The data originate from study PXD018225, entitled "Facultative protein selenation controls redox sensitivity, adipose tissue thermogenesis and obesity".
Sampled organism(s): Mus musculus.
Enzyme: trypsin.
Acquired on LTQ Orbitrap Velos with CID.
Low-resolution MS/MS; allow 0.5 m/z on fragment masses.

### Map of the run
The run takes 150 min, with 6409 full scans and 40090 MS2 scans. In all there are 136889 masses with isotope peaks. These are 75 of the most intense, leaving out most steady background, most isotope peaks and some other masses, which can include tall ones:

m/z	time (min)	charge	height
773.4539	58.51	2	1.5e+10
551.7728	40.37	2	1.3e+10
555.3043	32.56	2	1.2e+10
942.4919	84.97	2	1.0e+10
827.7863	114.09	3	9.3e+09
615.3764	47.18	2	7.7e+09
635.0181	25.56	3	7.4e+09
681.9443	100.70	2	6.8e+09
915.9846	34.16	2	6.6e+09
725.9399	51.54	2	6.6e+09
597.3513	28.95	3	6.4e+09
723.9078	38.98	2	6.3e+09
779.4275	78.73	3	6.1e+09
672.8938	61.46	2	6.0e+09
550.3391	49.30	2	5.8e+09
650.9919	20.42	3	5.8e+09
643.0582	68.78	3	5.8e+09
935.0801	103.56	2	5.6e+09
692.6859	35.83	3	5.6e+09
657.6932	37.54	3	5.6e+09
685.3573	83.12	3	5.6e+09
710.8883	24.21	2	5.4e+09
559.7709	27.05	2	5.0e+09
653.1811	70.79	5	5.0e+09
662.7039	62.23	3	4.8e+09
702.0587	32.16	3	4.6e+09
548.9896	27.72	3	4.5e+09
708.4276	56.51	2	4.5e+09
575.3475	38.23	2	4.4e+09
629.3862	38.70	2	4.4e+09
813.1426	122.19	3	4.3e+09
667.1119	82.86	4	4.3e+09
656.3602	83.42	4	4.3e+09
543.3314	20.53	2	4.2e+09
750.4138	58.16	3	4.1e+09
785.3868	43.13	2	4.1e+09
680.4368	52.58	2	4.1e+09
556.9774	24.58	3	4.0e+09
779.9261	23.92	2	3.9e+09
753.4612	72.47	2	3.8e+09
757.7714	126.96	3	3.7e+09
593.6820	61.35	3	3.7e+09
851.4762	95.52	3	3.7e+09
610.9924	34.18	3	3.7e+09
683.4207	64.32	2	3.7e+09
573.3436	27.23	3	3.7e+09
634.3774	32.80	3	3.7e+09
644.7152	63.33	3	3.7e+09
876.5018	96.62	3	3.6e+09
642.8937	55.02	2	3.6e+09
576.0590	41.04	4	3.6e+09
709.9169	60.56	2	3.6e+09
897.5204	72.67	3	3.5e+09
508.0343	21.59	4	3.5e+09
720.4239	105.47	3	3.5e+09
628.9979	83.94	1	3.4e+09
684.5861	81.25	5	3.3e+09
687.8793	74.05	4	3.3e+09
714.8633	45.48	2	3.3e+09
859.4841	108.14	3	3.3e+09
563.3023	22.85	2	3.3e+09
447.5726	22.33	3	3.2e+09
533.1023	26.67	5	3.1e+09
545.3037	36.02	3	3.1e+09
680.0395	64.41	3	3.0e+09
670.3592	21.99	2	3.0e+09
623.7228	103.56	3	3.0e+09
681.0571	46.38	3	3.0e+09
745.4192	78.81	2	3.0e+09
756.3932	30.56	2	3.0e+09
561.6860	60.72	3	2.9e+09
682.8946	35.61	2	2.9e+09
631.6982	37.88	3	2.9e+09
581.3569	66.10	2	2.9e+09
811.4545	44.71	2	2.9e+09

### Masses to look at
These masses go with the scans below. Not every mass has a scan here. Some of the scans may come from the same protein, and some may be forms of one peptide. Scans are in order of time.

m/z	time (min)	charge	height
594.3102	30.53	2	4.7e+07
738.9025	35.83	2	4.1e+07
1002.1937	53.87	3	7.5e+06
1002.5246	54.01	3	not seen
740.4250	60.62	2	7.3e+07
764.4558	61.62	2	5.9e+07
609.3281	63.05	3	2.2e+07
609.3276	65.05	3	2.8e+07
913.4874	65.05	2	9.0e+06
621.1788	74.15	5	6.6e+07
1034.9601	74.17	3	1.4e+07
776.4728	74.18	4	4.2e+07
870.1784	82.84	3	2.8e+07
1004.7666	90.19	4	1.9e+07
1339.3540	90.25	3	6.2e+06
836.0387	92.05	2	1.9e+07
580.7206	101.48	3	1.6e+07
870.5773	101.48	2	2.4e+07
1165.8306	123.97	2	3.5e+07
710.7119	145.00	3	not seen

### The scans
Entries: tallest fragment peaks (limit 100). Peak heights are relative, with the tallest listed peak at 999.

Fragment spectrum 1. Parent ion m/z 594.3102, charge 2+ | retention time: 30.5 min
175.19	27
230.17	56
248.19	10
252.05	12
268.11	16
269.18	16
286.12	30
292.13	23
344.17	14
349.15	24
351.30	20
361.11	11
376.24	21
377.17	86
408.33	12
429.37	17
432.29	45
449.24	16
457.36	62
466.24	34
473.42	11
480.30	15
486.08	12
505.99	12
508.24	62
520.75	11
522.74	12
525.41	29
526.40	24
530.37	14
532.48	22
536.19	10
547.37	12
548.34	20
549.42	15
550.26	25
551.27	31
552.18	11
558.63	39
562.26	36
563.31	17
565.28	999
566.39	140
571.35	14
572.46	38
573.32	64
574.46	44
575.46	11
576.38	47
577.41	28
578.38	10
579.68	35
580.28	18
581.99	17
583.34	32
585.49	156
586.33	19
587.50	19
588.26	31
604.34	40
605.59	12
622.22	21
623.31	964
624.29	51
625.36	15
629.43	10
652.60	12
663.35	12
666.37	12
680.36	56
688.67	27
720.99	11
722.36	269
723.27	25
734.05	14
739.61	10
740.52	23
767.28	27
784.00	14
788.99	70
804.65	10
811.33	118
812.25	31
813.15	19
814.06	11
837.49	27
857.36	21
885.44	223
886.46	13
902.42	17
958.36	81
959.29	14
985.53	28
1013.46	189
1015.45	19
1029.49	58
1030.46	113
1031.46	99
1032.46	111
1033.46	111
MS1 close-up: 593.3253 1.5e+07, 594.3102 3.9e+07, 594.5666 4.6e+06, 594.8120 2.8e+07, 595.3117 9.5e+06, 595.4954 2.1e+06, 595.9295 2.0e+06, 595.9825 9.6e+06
First choice: (tmt)-FMDVYQR
Match probability: 99%
Protein: Vascular endothelial growth factor A, long form (Vegfa, Q00731)
Marked peaks:
* 175.19 = y1
* 286.12 = y2-NH3
* 349.15 = a1
* 377.17 = b1
* 466.24 = y3
* 508.24 = b2
* 548.34 = y4-NH3
* 565.28 = y4
* 566.39 = y4 M+1
* 585.49 = p-H2O^2
* 623.31 = b3
* 624.29 = b3 M+1
* 680.36 = y5
* 722.36 = b4
* 723.27 = b4 M+1
* 811.33 = y6
* 812.25 = y6 M+1
* 885.44 = b5
* 886.46 = b5 M+1
* 1013.46 = b6

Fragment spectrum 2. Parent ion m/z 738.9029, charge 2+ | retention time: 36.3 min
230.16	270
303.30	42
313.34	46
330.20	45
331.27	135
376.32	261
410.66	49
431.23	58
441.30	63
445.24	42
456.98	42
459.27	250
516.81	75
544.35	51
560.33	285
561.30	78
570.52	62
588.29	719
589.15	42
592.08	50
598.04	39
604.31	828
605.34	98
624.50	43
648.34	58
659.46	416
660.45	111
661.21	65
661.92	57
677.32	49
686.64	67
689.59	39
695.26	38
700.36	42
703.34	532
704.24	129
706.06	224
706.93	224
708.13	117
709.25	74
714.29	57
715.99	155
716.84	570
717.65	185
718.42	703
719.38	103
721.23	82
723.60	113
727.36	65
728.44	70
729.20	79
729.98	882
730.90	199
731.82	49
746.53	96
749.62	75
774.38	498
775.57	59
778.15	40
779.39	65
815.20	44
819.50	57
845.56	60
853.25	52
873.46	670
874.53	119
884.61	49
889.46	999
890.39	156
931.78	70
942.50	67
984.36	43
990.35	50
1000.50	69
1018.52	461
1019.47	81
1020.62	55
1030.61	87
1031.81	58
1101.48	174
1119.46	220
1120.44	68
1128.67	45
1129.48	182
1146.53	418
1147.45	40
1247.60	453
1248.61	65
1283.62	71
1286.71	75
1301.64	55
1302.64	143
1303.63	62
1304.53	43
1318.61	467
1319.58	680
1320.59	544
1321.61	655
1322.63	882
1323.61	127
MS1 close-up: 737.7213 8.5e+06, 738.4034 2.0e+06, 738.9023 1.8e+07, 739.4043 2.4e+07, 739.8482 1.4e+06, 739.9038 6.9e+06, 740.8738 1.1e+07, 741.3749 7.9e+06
First choice: (tmt)-TQEWVC(nem)K(tmt)
Match probability: 99%
Protein: Oxysterol-binding protein-related protein 8 (Osbpl8, B9EJ86)
Marked peaks:
* 303.30 = a1
* 331.27 = b1
* 376.32 = y1
* 431.23 = a2
* 441.30 = b2-H2O
* 445.24 = y4^2
* 459.27 = b2
* 560.33 = a3
* 588.29 = b3
* 589.15 = b3 M+1
* 604.31 = y2
* 605.34 = y2 M+1
* 703.34 = y3
* 704.24 = y3 M+1
* 729.98 = p-H2O^2
* 774.38 = b4
* 775.57 = b4 M+1
* 873.46 = b5
* 874.53 = b5 M+1
* 889.46 = y4
* 890.39 = y4 M+1
* 1000.50 = y5-H2O
* 1018.52 = y5
* 1019.47 = y5 M+1
* 1101.48 = b6
* 1129.48 = y6-NH3
* 1146.53 = y6
* 1147.45 = y6 M+1

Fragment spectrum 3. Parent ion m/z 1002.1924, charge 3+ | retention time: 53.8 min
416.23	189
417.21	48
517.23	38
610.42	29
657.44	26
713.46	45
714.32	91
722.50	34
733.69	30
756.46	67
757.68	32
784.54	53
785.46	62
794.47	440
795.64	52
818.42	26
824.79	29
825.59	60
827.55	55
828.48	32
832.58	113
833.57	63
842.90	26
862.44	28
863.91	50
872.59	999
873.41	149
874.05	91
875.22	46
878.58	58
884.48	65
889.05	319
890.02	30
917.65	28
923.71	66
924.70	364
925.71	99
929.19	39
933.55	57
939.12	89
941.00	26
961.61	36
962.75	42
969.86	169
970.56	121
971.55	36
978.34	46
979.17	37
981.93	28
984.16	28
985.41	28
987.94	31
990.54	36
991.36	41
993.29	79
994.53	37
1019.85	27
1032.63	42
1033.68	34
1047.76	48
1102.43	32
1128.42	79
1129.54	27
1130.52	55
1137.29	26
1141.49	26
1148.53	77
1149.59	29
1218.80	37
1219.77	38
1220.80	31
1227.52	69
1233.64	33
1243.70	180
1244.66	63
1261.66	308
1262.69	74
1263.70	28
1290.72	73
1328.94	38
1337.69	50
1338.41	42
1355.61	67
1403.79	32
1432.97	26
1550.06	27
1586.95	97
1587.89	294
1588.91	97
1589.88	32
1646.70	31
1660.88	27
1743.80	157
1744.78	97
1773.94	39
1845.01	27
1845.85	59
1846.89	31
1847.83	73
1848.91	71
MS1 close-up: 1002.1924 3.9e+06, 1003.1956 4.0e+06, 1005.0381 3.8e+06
First choice: (tmt)-TPQTVAGYTIPPGHQVC(nem)VSPTVNQR
Match probability: 99%
Protein: Lanosterol 14-alpha demethylase (Cyp51a1, Q8K0C4)
Marked peaks:
* 657.44 = b4
* 714.32 = y6
* 756.46 = b5
* 827.55 = b6
* 828.48 = b6 M+1
* 872.59 = y15^2
* 884.48 = b7
* 889.05 = b15^2
* 939.12 = b16^2
* 970.56 = y17-H2O^2
* 1128.42 = y9
* 1129.54 = y9 M+1
* 1130.52 = b9-H2O
* 1148.53 = b9
* 1149.59 = b9 M+1
* 1227.52 = y10
* 1243.70 = b10-H2O
* 1261.66 = b10
* 1262.69 = b10 M+1
* 1355.61 = y11
* 1646.70 = y14
* 1743.80 = y15
* 1744.78 = y15 M+1

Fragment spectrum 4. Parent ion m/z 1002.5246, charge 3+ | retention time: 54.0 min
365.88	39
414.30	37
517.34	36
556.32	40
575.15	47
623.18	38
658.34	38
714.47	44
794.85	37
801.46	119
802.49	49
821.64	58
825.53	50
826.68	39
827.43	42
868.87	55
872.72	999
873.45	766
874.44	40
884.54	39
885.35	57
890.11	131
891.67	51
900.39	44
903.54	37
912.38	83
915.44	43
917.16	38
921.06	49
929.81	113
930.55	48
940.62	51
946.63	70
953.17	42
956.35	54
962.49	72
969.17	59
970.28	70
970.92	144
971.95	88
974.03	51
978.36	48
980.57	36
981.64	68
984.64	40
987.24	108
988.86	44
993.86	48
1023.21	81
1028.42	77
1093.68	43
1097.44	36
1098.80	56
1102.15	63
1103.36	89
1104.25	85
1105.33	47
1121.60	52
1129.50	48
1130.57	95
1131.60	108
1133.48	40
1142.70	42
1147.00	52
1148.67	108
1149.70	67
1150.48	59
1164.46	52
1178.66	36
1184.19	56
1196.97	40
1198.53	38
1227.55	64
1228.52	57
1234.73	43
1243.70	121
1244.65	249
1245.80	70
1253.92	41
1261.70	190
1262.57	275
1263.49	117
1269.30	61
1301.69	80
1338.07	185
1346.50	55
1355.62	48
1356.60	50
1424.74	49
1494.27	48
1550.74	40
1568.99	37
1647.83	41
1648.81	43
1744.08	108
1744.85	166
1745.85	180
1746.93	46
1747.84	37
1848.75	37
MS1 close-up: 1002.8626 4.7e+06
Compared with scan 3, the neutral mass is about 1.00 Da heavier. Shared peaks include that scan's b6, b7, b9, b10, y6, y10 and y15^2.
First choice: (tmt)-TPQTVAGYTIPPGHQ(deam)VC(nem)VSPTVNQR
Match probability: 95%
Protein: Lanosterol 14-alpha demethylase (Cyp51a1, Q8K0C4)
Marked peaks:
* 556.32 = b3
* 714.47 = y6
* 801.46 = y7
* 802.49 = y7 M+1
* 825.53 = b14^2
* 827.43 = b6
* 872.72 = y15^2
* 884.54 = b7
* 890.11 = b15^2
* 900.39 = y8
* 929.81 = y16^2
* 970.92 = y17-H2O^2
* 1103.36 = b18^2
* 1130.57 = b9-H2O
* 1131.60 = b9-NH3
* 1148.67 = b9
* 1149.70 = b9 M+1
* 1227.55 = y10
* 1228.52 = y10 M+1
* 1243.70 = b10-H2O
* 1244.65 = b10-NH3
* 1261.70 = b10
* 1338.07 = y24^2
* 1356.60 = y11
* 1550.74 = y13
* 1647.83 = y14
* 1648.81 = y14 M+1
* 1744.85 = y15
* 1745.85 = y15 M+1

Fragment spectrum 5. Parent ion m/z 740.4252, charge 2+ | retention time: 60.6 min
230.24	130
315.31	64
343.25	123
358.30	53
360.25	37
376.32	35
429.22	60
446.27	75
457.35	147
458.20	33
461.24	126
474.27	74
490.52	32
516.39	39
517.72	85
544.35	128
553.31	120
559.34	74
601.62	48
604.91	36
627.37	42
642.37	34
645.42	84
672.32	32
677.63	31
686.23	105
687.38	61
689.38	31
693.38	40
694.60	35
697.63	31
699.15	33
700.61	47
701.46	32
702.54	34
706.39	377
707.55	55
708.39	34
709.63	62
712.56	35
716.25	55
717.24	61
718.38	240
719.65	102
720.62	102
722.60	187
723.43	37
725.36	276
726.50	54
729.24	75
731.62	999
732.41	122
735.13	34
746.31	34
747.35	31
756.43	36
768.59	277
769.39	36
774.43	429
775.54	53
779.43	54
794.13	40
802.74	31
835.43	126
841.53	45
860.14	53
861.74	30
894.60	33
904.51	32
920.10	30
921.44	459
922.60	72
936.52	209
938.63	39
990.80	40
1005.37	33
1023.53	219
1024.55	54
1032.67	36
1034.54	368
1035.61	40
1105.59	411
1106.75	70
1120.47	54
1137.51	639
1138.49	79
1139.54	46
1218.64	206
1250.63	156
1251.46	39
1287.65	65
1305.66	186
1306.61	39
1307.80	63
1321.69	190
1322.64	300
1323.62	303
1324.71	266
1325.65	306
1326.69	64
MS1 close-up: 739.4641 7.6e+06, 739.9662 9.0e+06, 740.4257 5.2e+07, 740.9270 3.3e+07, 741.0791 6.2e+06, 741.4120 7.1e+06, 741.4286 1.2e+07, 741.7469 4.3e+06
First choice: (tmt)-LNSTEFIALSR
Match probability: 99%
Protein: Vacuolar protein sorting-associated protein 54 (Vps54, Q5SPW0)
Marked peaks:
* 315.31 = a1
* 343.25 = b1
* 446.27 = y4
* 457.35 = b2
* 458.20 = b2 M+1
* 516.39 = a3
* 544.35 = b3
* 559.34 = y5
* 627.37 = b4-H2O
* 645.42 = b4
* 689.38 = y6-NH3
* 706.39 = y6
* 707.55 = y6 M+1
* 731.62 = p-H2O^2
* 756.43 = b5-H2O
* 774.43 = b5
* 775.54 = b5 M+1
* 835.43 = y7
* 904.51 = b6-NH3
* 921.44 = b6
* 922.60 = b6 M+1
* 936.52 = y8
* 1023.53 = y9
* 1024.55 = y9 M+1
* 1034.54 = b7
* 1035.61 = b7 M+1
* 1105.59 = b8
* 1106.75 = b8 M+1
* 1137.51 = y10
* 1138.49 = y10 M+1
* 1218.64 = b9
* 1287.65 = b10-H2O
* 1305.66 = b10
* 1306.61 = b10 M+1

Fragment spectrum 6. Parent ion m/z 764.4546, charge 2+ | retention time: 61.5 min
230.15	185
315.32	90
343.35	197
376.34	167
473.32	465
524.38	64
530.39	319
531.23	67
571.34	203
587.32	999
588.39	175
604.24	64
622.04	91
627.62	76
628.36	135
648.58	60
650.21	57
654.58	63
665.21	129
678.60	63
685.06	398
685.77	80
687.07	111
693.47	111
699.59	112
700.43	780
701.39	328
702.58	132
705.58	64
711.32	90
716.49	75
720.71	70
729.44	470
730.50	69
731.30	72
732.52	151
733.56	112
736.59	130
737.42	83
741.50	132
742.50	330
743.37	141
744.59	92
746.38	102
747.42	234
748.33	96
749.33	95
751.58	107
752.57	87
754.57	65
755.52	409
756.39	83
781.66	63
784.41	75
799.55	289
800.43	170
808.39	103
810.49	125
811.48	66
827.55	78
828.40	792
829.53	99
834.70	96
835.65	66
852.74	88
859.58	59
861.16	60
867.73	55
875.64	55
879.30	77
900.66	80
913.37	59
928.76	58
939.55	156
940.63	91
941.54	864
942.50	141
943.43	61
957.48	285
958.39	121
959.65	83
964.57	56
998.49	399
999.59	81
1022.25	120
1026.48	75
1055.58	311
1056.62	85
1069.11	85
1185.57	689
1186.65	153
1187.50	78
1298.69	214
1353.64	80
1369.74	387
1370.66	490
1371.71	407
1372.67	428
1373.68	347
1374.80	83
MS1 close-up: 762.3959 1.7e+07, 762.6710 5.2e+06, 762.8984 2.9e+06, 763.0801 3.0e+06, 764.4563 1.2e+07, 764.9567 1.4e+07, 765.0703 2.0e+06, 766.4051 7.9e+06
First choice: (tmt)-LC(nem)GTVLGGPK(tmt)
Match probability: 99%
Protein: Cathepsin B (Ctsb, P10605)
Marked peaks:
* 315.32 = a1
* 343.35 = b1
* 376.34 = y1
* 473.32 = y2
* 530.39 = y3
* 531.23 = y3 M+1
* 571.34 = b2
* 587.32 = y4
* 588.39 = y4 M+1
* 628.36 = b3
* 700.43 = y5
* 701.39 = y5 M+1
* 711.32 = b4-H2O
* 729.44 = b4
* 730.50 = b4 M+1
* 755.52 = p-H2O^2
* 799.55 = y6
* 800.43 = y6 M+1
* 810.49 = b5-H2O
* 811.48 = b5-H2O M+1
* 828.40 = b5
* 829.53 = b5 M+1
* 900.66 = y7
* 939.55 = y8-H2O
* 940.63 = y8-H2O M+1
* 941.54 = b6
* 942.50 = b6 M+1
* 957.48 = y8
* 958.39 = y8 M+1
* 998.49 = b7
* 999.59 = b7 M+1
* 1055.58 = b8
* 1056.62 = b8 M+1
* 1185.57 = y9
* 1186.65 = y9 M+1

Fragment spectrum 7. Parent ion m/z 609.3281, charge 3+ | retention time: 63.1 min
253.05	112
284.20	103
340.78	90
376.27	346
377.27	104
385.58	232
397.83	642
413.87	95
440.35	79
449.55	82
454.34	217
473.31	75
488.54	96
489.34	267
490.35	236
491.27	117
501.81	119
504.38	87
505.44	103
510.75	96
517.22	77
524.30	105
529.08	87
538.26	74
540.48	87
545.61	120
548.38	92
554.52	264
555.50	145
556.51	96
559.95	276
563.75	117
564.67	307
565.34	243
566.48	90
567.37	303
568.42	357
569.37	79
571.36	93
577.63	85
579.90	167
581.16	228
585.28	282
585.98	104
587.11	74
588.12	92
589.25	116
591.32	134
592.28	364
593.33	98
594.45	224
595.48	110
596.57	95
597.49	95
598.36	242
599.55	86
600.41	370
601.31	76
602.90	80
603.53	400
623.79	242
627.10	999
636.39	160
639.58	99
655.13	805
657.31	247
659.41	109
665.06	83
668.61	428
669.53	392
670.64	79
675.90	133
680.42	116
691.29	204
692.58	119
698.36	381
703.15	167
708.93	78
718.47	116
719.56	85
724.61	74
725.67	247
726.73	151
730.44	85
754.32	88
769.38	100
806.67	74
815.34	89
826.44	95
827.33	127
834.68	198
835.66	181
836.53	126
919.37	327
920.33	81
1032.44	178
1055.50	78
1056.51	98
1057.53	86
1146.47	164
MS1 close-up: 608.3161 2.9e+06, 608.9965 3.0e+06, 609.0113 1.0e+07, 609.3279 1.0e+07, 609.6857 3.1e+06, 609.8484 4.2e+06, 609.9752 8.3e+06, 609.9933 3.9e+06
First choice: (tmt)-LSHLNLC(nem)VTNAMR
Match probability: 99%
Protein: Chitobiosyldiphosphodolichol beta-mannosyltransferase (Alg1, Q921Q3)
Marked peaks:
* 284.20 = b3^2
* 340.78 = b4^2
* 397.83 = b5^2
* 454.34 = b6^2
* 473.31 = y4-H2O
* 517.22 = y8^2
* 567.37 = b3
* 568.42 = b7^2
* 592.28 = y5
* 593.33 = y5 M+1
* 603.53 = p-H2O^3
* 668.61 = b9^2
* 680.42 = b4
* 691.29 = y6
* 725.67 = b10^2
* 826.44 = b12^2
* 919.37 = y7
* 920.33 = y7 M+1
* 1032.44 = y8
* 1146.47 = y9

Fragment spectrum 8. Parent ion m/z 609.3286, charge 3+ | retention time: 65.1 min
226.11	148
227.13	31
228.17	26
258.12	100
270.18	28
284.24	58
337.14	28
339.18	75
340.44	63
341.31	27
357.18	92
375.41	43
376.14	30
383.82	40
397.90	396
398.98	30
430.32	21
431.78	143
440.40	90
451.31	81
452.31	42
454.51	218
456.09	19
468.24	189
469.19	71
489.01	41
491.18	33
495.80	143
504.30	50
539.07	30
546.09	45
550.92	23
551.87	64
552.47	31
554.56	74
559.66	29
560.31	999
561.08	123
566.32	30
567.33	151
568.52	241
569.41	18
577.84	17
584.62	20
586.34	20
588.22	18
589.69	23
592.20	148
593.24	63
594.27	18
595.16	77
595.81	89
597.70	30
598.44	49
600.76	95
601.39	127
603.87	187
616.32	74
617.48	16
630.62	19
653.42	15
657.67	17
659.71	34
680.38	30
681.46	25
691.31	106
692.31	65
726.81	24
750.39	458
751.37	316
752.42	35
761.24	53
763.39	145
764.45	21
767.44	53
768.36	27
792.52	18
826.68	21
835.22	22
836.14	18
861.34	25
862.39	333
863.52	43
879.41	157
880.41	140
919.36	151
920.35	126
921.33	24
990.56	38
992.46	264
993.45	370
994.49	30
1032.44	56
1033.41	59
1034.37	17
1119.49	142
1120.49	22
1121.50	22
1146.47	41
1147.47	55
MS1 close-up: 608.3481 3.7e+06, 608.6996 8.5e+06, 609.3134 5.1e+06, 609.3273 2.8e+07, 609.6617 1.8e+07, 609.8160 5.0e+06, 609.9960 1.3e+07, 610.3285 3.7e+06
The same precursor as scan 7, but 2 min later. The peaks in common include that scan's b5^2, b6^2, b7^2, y5, y6, y7, y8 and y9.
First choice: (tmt)-LSHLNLC(nem)VTNAMR
Match probability: 99%
Protein: Chitobiosyldiphosphodolichol beta-mannosyltransferase (Alg1, Q921Q3)
Marked peaks:
* 397.90 = b5^2
* 430.32 = b2
* 451.31 = y7-H2O^2
* 454.51 = b6^2
* 491.18 = y4
* 567.33 = b3
* 568.52 = b7^2
* 592.20 = y5
* 593.24 = y5 M+1
* 680.38 = b4
* 691.31 = y6
* 919.36 = y7
* 1032.44 = y8
* 1146.47 = y9

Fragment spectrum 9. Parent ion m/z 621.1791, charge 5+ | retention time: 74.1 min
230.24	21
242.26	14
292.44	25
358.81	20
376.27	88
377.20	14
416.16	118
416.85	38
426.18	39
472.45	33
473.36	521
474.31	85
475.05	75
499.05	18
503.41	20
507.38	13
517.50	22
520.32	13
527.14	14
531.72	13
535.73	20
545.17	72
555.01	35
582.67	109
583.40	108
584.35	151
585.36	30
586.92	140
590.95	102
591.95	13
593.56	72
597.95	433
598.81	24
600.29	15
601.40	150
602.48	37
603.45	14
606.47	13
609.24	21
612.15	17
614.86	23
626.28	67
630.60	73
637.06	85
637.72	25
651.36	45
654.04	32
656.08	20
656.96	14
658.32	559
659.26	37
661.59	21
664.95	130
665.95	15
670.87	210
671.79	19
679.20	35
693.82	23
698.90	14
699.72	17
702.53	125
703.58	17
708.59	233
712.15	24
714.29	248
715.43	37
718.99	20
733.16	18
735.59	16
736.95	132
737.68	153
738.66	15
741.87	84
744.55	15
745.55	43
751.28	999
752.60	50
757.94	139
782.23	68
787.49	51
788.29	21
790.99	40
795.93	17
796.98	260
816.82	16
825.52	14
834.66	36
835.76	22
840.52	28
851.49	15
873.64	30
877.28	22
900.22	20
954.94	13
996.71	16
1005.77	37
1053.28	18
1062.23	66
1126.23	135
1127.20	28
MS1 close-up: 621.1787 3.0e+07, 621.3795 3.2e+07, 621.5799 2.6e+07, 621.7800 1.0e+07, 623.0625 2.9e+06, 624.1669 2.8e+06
First choice: (tmt)-K(tmt)EDFSK(tmt)PIIYTLQHIQPK(tmt)
Match probability: 99%
Protein: Adhesion G protein-coupled receptor E1 (Adgre1, Q61549)
Marked peaks:
* 376.27 = y1
* 377.20 = y1 M+1
* 416.16 = b3^2
* 473.36 = y2
* 474.31 = y2 M+1
* 583.40 = y3-H2O
* 584.35 = y3-NH3
* 585.36 = y3-NH3 M+1
* 601.40 = y3
* 602.48 = y3 M+1
* 637.06 = b10^3
* 708.59 = b12^3
* 714.29 = y4
* 715.43 = y4 M+1
* 751.28 = b13^3
* 757.94 = y15^3
* 796.98 = b14^3
* 840.52 = y12^2
* 873.64 = b9^2
* 1005.77 = b11^2
* 1062.23 = b12^2
* 1126.23 = b13^2

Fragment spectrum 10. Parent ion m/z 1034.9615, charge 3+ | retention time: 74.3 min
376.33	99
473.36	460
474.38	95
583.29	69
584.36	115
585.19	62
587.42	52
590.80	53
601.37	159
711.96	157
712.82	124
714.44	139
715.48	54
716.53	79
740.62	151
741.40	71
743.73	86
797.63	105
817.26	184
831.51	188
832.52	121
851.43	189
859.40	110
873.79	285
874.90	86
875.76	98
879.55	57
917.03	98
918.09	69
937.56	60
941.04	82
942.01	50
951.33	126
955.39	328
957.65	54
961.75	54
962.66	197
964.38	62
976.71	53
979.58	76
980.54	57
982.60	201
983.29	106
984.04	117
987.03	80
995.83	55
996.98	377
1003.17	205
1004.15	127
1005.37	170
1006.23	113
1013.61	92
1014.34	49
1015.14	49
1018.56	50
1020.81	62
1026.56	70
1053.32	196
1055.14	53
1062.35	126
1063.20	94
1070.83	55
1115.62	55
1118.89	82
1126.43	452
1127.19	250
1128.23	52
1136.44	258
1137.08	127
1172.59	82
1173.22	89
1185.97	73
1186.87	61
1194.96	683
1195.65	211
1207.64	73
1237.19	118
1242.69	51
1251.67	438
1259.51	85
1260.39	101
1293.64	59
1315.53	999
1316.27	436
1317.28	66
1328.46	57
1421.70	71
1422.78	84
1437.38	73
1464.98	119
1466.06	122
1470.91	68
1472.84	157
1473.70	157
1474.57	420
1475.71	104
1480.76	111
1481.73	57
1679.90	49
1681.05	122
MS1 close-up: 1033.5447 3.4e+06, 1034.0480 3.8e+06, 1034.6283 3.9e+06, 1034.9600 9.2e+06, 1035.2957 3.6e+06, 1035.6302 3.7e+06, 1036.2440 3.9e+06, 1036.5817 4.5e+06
First choice: (tmt)-K(tmt)EDFSK(tmt)PIIYTLQHIQPK(tmt) via the M+1 peak
Match probability: 95%
Protein: Adhesion G protein-coupled receptor E1 (Adgre1, Q61549)
Marked peaks:
* 376.33 = y1
* 473.36 = y2
* 474.38 = y2 M+1
* 583.29 = y3-H2O
* 584.36 = y3-NH3
* 587.42 = b1
* 601.37 = y3
* 711.96 = b6^2
* 714.44 = y4
* 715.48 = y4 M+1
* 716.53 = b2
* 817.26 = b8^2
* 831.51 = b3
* 832.52 = b3 M+1
* 851.43 = y5
* 873.79 = b9^2
* 955.39 = b10^2
* 962.66 = y6-NH3
* 979.58 = y6
* 980.54 = y6 M+1
* 996.98 = b11-H2O^2 or b11-NH3^2
* 1053.32 = b12-H2O^2
* 1062.35 = b12^2
* 1126.43 = b13^2
* 1136.44 = y15^2
* 1194.96 = b14^2
* 1251.67 = b15^2
* 1315.53 = b16^2
* 1422.78 = b6
* 1679.90 = y12

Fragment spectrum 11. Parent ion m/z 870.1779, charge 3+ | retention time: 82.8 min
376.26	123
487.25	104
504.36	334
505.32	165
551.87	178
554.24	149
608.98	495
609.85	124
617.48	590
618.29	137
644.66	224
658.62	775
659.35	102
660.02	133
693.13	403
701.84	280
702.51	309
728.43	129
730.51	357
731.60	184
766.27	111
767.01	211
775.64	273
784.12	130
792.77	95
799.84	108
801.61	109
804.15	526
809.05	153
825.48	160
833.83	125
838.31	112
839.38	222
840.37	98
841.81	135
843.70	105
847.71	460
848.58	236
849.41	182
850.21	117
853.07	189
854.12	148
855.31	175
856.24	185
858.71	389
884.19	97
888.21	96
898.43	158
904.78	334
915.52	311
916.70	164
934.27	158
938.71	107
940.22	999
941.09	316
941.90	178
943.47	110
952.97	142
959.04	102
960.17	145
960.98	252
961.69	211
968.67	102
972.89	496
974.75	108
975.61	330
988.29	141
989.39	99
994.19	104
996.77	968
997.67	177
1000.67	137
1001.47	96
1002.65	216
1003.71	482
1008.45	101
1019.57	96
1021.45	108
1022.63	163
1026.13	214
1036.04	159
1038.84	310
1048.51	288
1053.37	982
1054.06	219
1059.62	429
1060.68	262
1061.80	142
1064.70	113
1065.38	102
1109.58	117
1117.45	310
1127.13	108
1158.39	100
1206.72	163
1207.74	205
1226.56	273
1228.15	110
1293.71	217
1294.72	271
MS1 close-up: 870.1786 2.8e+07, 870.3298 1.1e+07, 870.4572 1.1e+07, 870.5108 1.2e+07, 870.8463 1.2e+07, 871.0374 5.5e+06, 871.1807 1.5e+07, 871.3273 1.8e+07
First choice: (tmt)-K(tmt)WSIENVSFGSGGALLQK(tmt)
Match probability: 99%
Protein: Nicotinamide phosphoribosyltransferase (Nampt, Q99KQ4)
Marked peaks:
* 376.26 = y1
* 504.36 = y2
* 551.87 = b5^2
* 608.98 = b6^2
* 617.48 = y3
* 618.29 = y3 M+1
* 658.62 = b7^2
* 730.51 = y4
* 731.60 = y4 M+1
* 775.64 = b9^2
* 801.61 = y5
* 804.15 = b10^2
* 847.71 = b11^2
* 858.71 = y6
* 904.78 = b13^2
* 915.52 = y7
* 916.70 = y7 M+1
* 940.22 = b14^2
* 996.77 = b15^2
* 1002.65 = y8
* 1053.37 = b16^2
* 1059.62 = y9
* 1060.68 = y9 M+1
* 1117.45 = b17^2
* 1206.72 = y10
* 1293.71 = y11

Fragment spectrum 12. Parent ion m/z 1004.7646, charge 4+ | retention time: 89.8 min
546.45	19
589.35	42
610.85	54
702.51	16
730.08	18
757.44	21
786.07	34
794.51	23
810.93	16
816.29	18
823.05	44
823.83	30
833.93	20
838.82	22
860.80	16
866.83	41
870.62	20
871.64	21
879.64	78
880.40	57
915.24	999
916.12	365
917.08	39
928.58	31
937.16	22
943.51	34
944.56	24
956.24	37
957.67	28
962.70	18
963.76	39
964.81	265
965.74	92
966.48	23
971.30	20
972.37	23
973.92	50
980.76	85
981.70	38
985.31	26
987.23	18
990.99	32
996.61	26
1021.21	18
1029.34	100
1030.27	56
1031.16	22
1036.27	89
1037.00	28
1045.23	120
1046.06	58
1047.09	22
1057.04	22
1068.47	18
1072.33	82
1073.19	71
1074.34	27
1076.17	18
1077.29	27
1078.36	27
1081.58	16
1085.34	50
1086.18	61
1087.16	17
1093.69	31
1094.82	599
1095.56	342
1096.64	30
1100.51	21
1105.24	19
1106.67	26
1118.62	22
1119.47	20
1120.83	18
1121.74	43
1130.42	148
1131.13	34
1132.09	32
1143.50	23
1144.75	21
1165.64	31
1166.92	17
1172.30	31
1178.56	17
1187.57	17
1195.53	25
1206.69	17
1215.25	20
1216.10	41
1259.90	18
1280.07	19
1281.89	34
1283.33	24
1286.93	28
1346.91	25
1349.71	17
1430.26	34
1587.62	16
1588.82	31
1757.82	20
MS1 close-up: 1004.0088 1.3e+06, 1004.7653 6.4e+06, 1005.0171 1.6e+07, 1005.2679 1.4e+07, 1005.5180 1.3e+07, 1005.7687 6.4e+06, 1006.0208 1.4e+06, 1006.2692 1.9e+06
First choice: (tmt)-ASNSPEQSSC(nem)LEGLDSEVPGPTEDLK(tmt)TDLGK(tmt)
Match probability: 90%
Protein: Leucine-rich repeat flightless-interacting protein 1 (Lrrfip1, Q3UZ39)
Marked peaks:
* 589.35 = b4
* 915.24 = y13^2
* 943.51 = b7
* 944.56 = b7 M+1
* 964.81 = y14^2
* 980.76 = b16^2
* 1029.34 = y15^2
* 1036.27 = b17-H2O^2
* 1045.23 = b17^2
* 1072.33 = y16^2
* 1094.82 = b18^2
* 1100.51 = b9-NH3
* 1130.42 = y17^2

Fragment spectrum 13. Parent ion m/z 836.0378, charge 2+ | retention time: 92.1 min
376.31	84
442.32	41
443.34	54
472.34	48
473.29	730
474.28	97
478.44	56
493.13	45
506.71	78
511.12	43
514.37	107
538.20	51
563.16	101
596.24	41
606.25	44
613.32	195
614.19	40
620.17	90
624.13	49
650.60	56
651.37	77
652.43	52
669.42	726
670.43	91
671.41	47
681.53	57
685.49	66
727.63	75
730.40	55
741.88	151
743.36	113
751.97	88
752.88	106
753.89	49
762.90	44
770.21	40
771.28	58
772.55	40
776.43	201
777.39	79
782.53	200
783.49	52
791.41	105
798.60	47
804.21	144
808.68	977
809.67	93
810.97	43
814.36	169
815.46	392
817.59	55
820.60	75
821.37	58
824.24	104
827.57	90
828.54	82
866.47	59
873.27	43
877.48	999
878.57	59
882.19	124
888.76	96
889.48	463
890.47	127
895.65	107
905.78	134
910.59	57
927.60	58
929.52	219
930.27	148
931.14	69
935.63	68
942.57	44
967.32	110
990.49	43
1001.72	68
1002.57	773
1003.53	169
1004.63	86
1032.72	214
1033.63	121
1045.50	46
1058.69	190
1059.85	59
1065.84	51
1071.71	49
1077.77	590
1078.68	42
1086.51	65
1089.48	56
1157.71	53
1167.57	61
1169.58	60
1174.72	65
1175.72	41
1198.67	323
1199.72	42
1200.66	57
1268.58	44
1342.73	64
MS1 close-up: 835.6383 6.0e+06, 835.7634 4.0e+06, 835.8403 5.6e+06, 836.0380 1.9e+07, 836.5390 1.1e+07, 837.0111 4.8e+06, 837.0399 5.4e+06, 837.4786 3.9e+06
First choice: (tmt)-VNAVYLLPVPK(tmt)
Match probability: 99%
Protein: Probable helicase with zinc finger domain (Helz, Q6DFV5)
Marked peaks:
* 376.31 = y1
* 443.34 = b2
* 473.29 = y2
* 474.28 = y2 M+1
* 514.37 = b3
* 596.24 = b4-NH3
* 613.32 = b4
* 614.19 = b4 M+1
* 651.37 = y4-H2O
* 669.42 = y4
* 670.43 = y4 M+1
* 776.43 = b5
* 777.39 = b5 M+1
* 782.53 = y5
* 783.49 = y5 M+1
* 889.48 = b6
* 890.47 = b6 M+1
* 895.65 = y6
* 1002.57 = b7
* 1003.53 = b7 M+1
* 1058.69 = y7
* 1059.85 = y7 M+1
* 1157.71 = y8
* 1198.67 = b9
* 1199.72 = b9 M+1
* 1342.73 = y10

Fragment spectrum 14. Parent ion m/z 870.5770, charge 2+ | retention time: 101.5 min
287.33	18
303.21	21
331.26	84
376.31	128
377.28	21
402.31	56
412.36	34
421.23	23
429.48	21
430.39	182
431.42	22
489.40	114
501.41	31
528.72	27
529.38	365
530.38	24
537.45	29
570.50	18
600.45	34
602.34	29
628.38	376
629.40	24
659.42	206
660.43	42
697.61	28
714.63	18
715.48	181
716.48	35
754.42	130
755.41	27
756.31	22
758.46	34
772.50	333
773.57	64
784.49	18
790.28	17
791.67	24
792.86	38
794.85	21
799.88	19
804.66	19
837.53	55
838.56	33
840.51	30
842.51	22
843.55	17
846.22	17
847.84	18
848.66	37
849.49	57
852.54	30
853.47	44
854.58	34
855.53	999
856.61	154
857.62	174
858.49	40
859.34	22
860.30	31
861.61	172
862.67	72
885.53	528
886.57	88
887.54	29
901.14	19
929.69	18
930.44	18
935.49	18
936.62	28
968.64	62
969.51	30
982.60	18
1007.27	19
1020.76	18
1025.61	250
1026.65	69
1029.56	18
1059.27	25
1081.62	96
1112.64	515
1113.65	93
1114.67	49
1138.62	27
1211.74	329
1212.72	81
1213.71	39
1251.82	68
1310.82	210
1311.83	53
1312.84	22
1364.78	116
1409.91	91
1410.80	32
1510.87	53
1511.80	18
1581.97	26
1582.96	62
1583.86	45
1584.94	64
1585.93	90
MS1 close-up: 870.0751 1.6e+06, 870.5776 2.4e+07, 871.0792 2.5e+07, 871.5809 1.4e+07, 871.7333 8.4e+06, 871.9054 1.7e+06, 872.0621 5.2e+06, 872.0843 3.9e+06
First choice: (tmt)-TVVVSGLPVGLLK(tmt)
Match probability: 99%
Protein: RNA-binding protein 43 (Rbm43, Q99J64)
Marked peaks:
* 303.21 = a1
* 331.26 = b1
* 376.31 = y1
* 377.28 = y1 M+1
* 402.31 = a2
* 412.36 = b2-H2O
* 430.39 = b2
* 431.42 = b2 M+1
* 489.40 = y2
* 501.41 = a3
* 529.38 = b3
* 530.38 = b3 M+1
* 600.45 = a4
* 602.34 = y3
* 628.38 = b4
* 629.40 = b4 M+1
* 659.42 = y4
* 660.43 = y4 M+1
* 715.48 = b5
* 716.48 = b5 M+1
* 754.42 = b6-H2O
* 755.41 = b6-H2O M+1
* 758.46 = y5
* 772.50 = b6
* 773.57 = b6 M+1
* 837.53 = y6-H2O
* 855.53 = y6
* 856.61 = y6 M+1
* 857.62 = a7
* 861.61 = p-H2O^2
* 885.53 = b7
* 886.57 = b7 M+1
* 968.64 = y7
* 969.51 = y7 M+1
* 982.60 = b8
* 1025.61 = y8
* 1026.65 = y8 M+1
* 1081.62 = b9
* 1112.64 = y9
* 1113.65 = y9 M+1
* 1138.62 = b10
* 1211.74 = y10
* 1212.72 = y10 M+1
* 1251.82 = b11
* 1310.82 = y11
* 1311.83 = y11 M+1
* 1364.78 = b12
* 1409.91 = y12
* 1410.80 = y12 M+1

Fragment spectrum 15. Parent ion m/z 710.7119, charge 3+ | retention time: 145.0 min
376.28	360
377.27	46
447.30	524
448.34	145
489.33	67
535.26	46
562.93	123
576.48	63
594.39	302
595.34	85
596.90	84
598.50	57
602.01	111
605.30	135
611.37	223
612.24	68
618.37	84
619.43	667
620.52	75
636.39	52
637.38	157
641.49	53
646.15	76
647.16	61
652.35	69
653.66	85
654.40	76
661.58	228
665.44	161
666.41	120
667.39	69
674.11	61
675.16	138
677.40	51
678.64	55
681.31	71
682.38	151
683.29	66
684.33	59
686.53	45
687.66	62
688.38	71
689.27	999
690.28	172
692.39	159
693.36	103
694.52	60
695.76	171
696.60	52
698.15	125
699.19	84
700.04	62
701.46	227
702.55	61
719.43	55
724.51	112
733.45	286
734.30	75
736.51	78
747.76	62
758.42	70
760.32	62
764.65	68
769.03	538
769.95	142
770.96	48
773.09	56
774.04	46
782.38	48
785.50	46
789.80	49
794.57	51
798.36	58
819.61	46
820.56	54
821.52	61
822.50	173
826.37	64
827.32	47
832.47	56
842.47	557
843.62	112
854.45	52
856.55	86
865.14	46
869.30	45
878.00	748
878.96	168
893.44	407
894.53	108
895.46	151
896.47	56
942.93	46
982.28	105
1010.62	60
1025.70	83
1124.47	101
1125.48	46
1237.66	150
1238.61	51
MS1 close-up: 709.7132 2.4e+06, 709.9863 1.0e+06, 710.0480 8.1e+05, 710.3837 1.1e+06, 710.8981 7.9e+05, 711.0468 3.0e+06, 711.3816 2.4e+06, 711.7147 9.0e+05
First choice: (tmt)-NC(nem)PLIDNIC(nem)AFAK(tmt)
Match probability: 99%
Protein: Long-chain-fatty-acid--CoA ligase 4 (Acsl4, Q9QUJ7)
Marked peaks:
* 376.28 = y1
* 377.27 = y1 M+1
* 447.30 = y2
* 448.34 = y2 M+1
* 562.93 = b7^2
* 594.39 = y3
* 595.34 = y3 M+1
* 618.37 = y8^2
* 619.43 = b8^2
* 665.44 = y4
* 675.16 = y9^2
* 724.51 = b9-H2O^2
* 733.45 = b9^2
* 769.03 = b10^2
* 782.38 = b4
* 842.47 = b11^2
* 878.00 = b12^2
* 893.44 = y5
* 894.53 = y5 M+1
* 895.46 = b5
* 896.47 = b5 M+1
* 1010.62 = b6
* 1124.47 = b7
* 1125.48 = b7 M+1
* 1237.66 = b8
* 1238.61 = b8 M+1

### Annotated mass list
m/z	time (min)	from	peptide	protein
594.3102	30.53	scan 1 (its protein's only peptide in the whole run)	(tmt)-FMDVYQR	Vegfa (rests on one peptide)
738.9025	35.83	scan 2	(tmt)-TQEWVC(nem)K(tmt)	Osbpl8
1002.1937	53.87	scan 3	(tmt)-TPQTVAGYTIPPGHQVC(nem)VSPTVNQR	Cyp51a1
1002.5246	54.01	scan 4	(tmt)-TPQTVAGYTIPPGHQ(deam)VC(nem)VSPTVNQR	Cyp51a1
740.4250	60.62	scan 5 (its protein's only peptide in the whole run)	(tmt)-LNSTEFIALSR	Vps54 (rests on one peptide)
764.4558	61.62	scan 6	(tmt)-LC(nem)GTVLGGPK(tmt)	Ctsb
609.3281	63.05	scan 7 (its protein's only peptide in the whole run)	(tmt)-LSHLNLC(nem)VTNAMR	Alg1 (rests on one peptide)
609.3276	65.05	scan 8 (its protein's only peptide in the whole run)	(tmt)-LSHLNLC(nem)VTNAMR	Alg1 (rests on one peptide)
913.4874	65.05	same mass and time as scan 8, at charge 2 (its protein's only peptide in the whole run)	(tmt)-LSHLNLC(nem)VTNAMR	Alg1 (rests on one peptide)
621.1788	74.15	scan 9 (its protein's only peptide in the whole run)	(tmt)-K(tmt)EDFSK(tmt)PIIYTLQHIQPK(tmt)	Adgre1 (rests on one peptide)
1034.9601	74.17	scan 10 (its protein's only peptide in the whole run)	(tmt)-K(tmt)EDFSK(tmt)PIIYTLQHIQPK(tmt) via the M+1 peak	Adgre1 (rests on one peptide)
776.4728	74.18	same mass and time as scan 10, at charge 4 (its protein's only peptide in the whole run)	(tmt)-K(tmt)EDFSK(tmt)PIIYTLQHIQPK(tmt) via the M+1 peak	Adgre1 (rests on one peptide)
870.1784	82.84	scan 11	(tmt)-K(tmt)WSIENVSFGSGGALLQK(tmt)	Nampt
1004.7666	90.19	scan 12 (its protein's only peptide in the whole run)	(tmt)-ASNSPEQSSC(nem)LEGLDSEVPGPTEDLK(tmt)TDLGK(tmt)	Lrrfip1 (rests on one peptide)
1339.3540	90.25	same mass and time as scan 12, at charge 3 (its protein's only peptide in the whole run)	(tmt)-ASNSPEQSSC(nem)LEGLDSEVPGPTEDLK(tmt)TDLGK(tmt)	Lrrfip1 (rests on one peptide)
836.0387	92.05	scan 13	(tmt)-VNAVYLLPVPK(tmt)	Helz
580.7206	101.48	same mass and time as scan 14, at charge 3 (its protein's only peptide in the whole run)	(tmt)-TVVVSGLPVGLLK(tmt)	Rbm43 (rests on one peptide)
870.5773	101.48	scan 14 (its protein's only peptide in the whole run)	(tmt)-TVVVSGLPVGLLK(tmt)	Rbm43 (rests on one peptide)
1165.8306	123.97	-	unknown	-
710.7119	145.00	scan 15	(tmt)-NC(nem)PLIDNIC(nem)AFAK(tmt)	Acsl4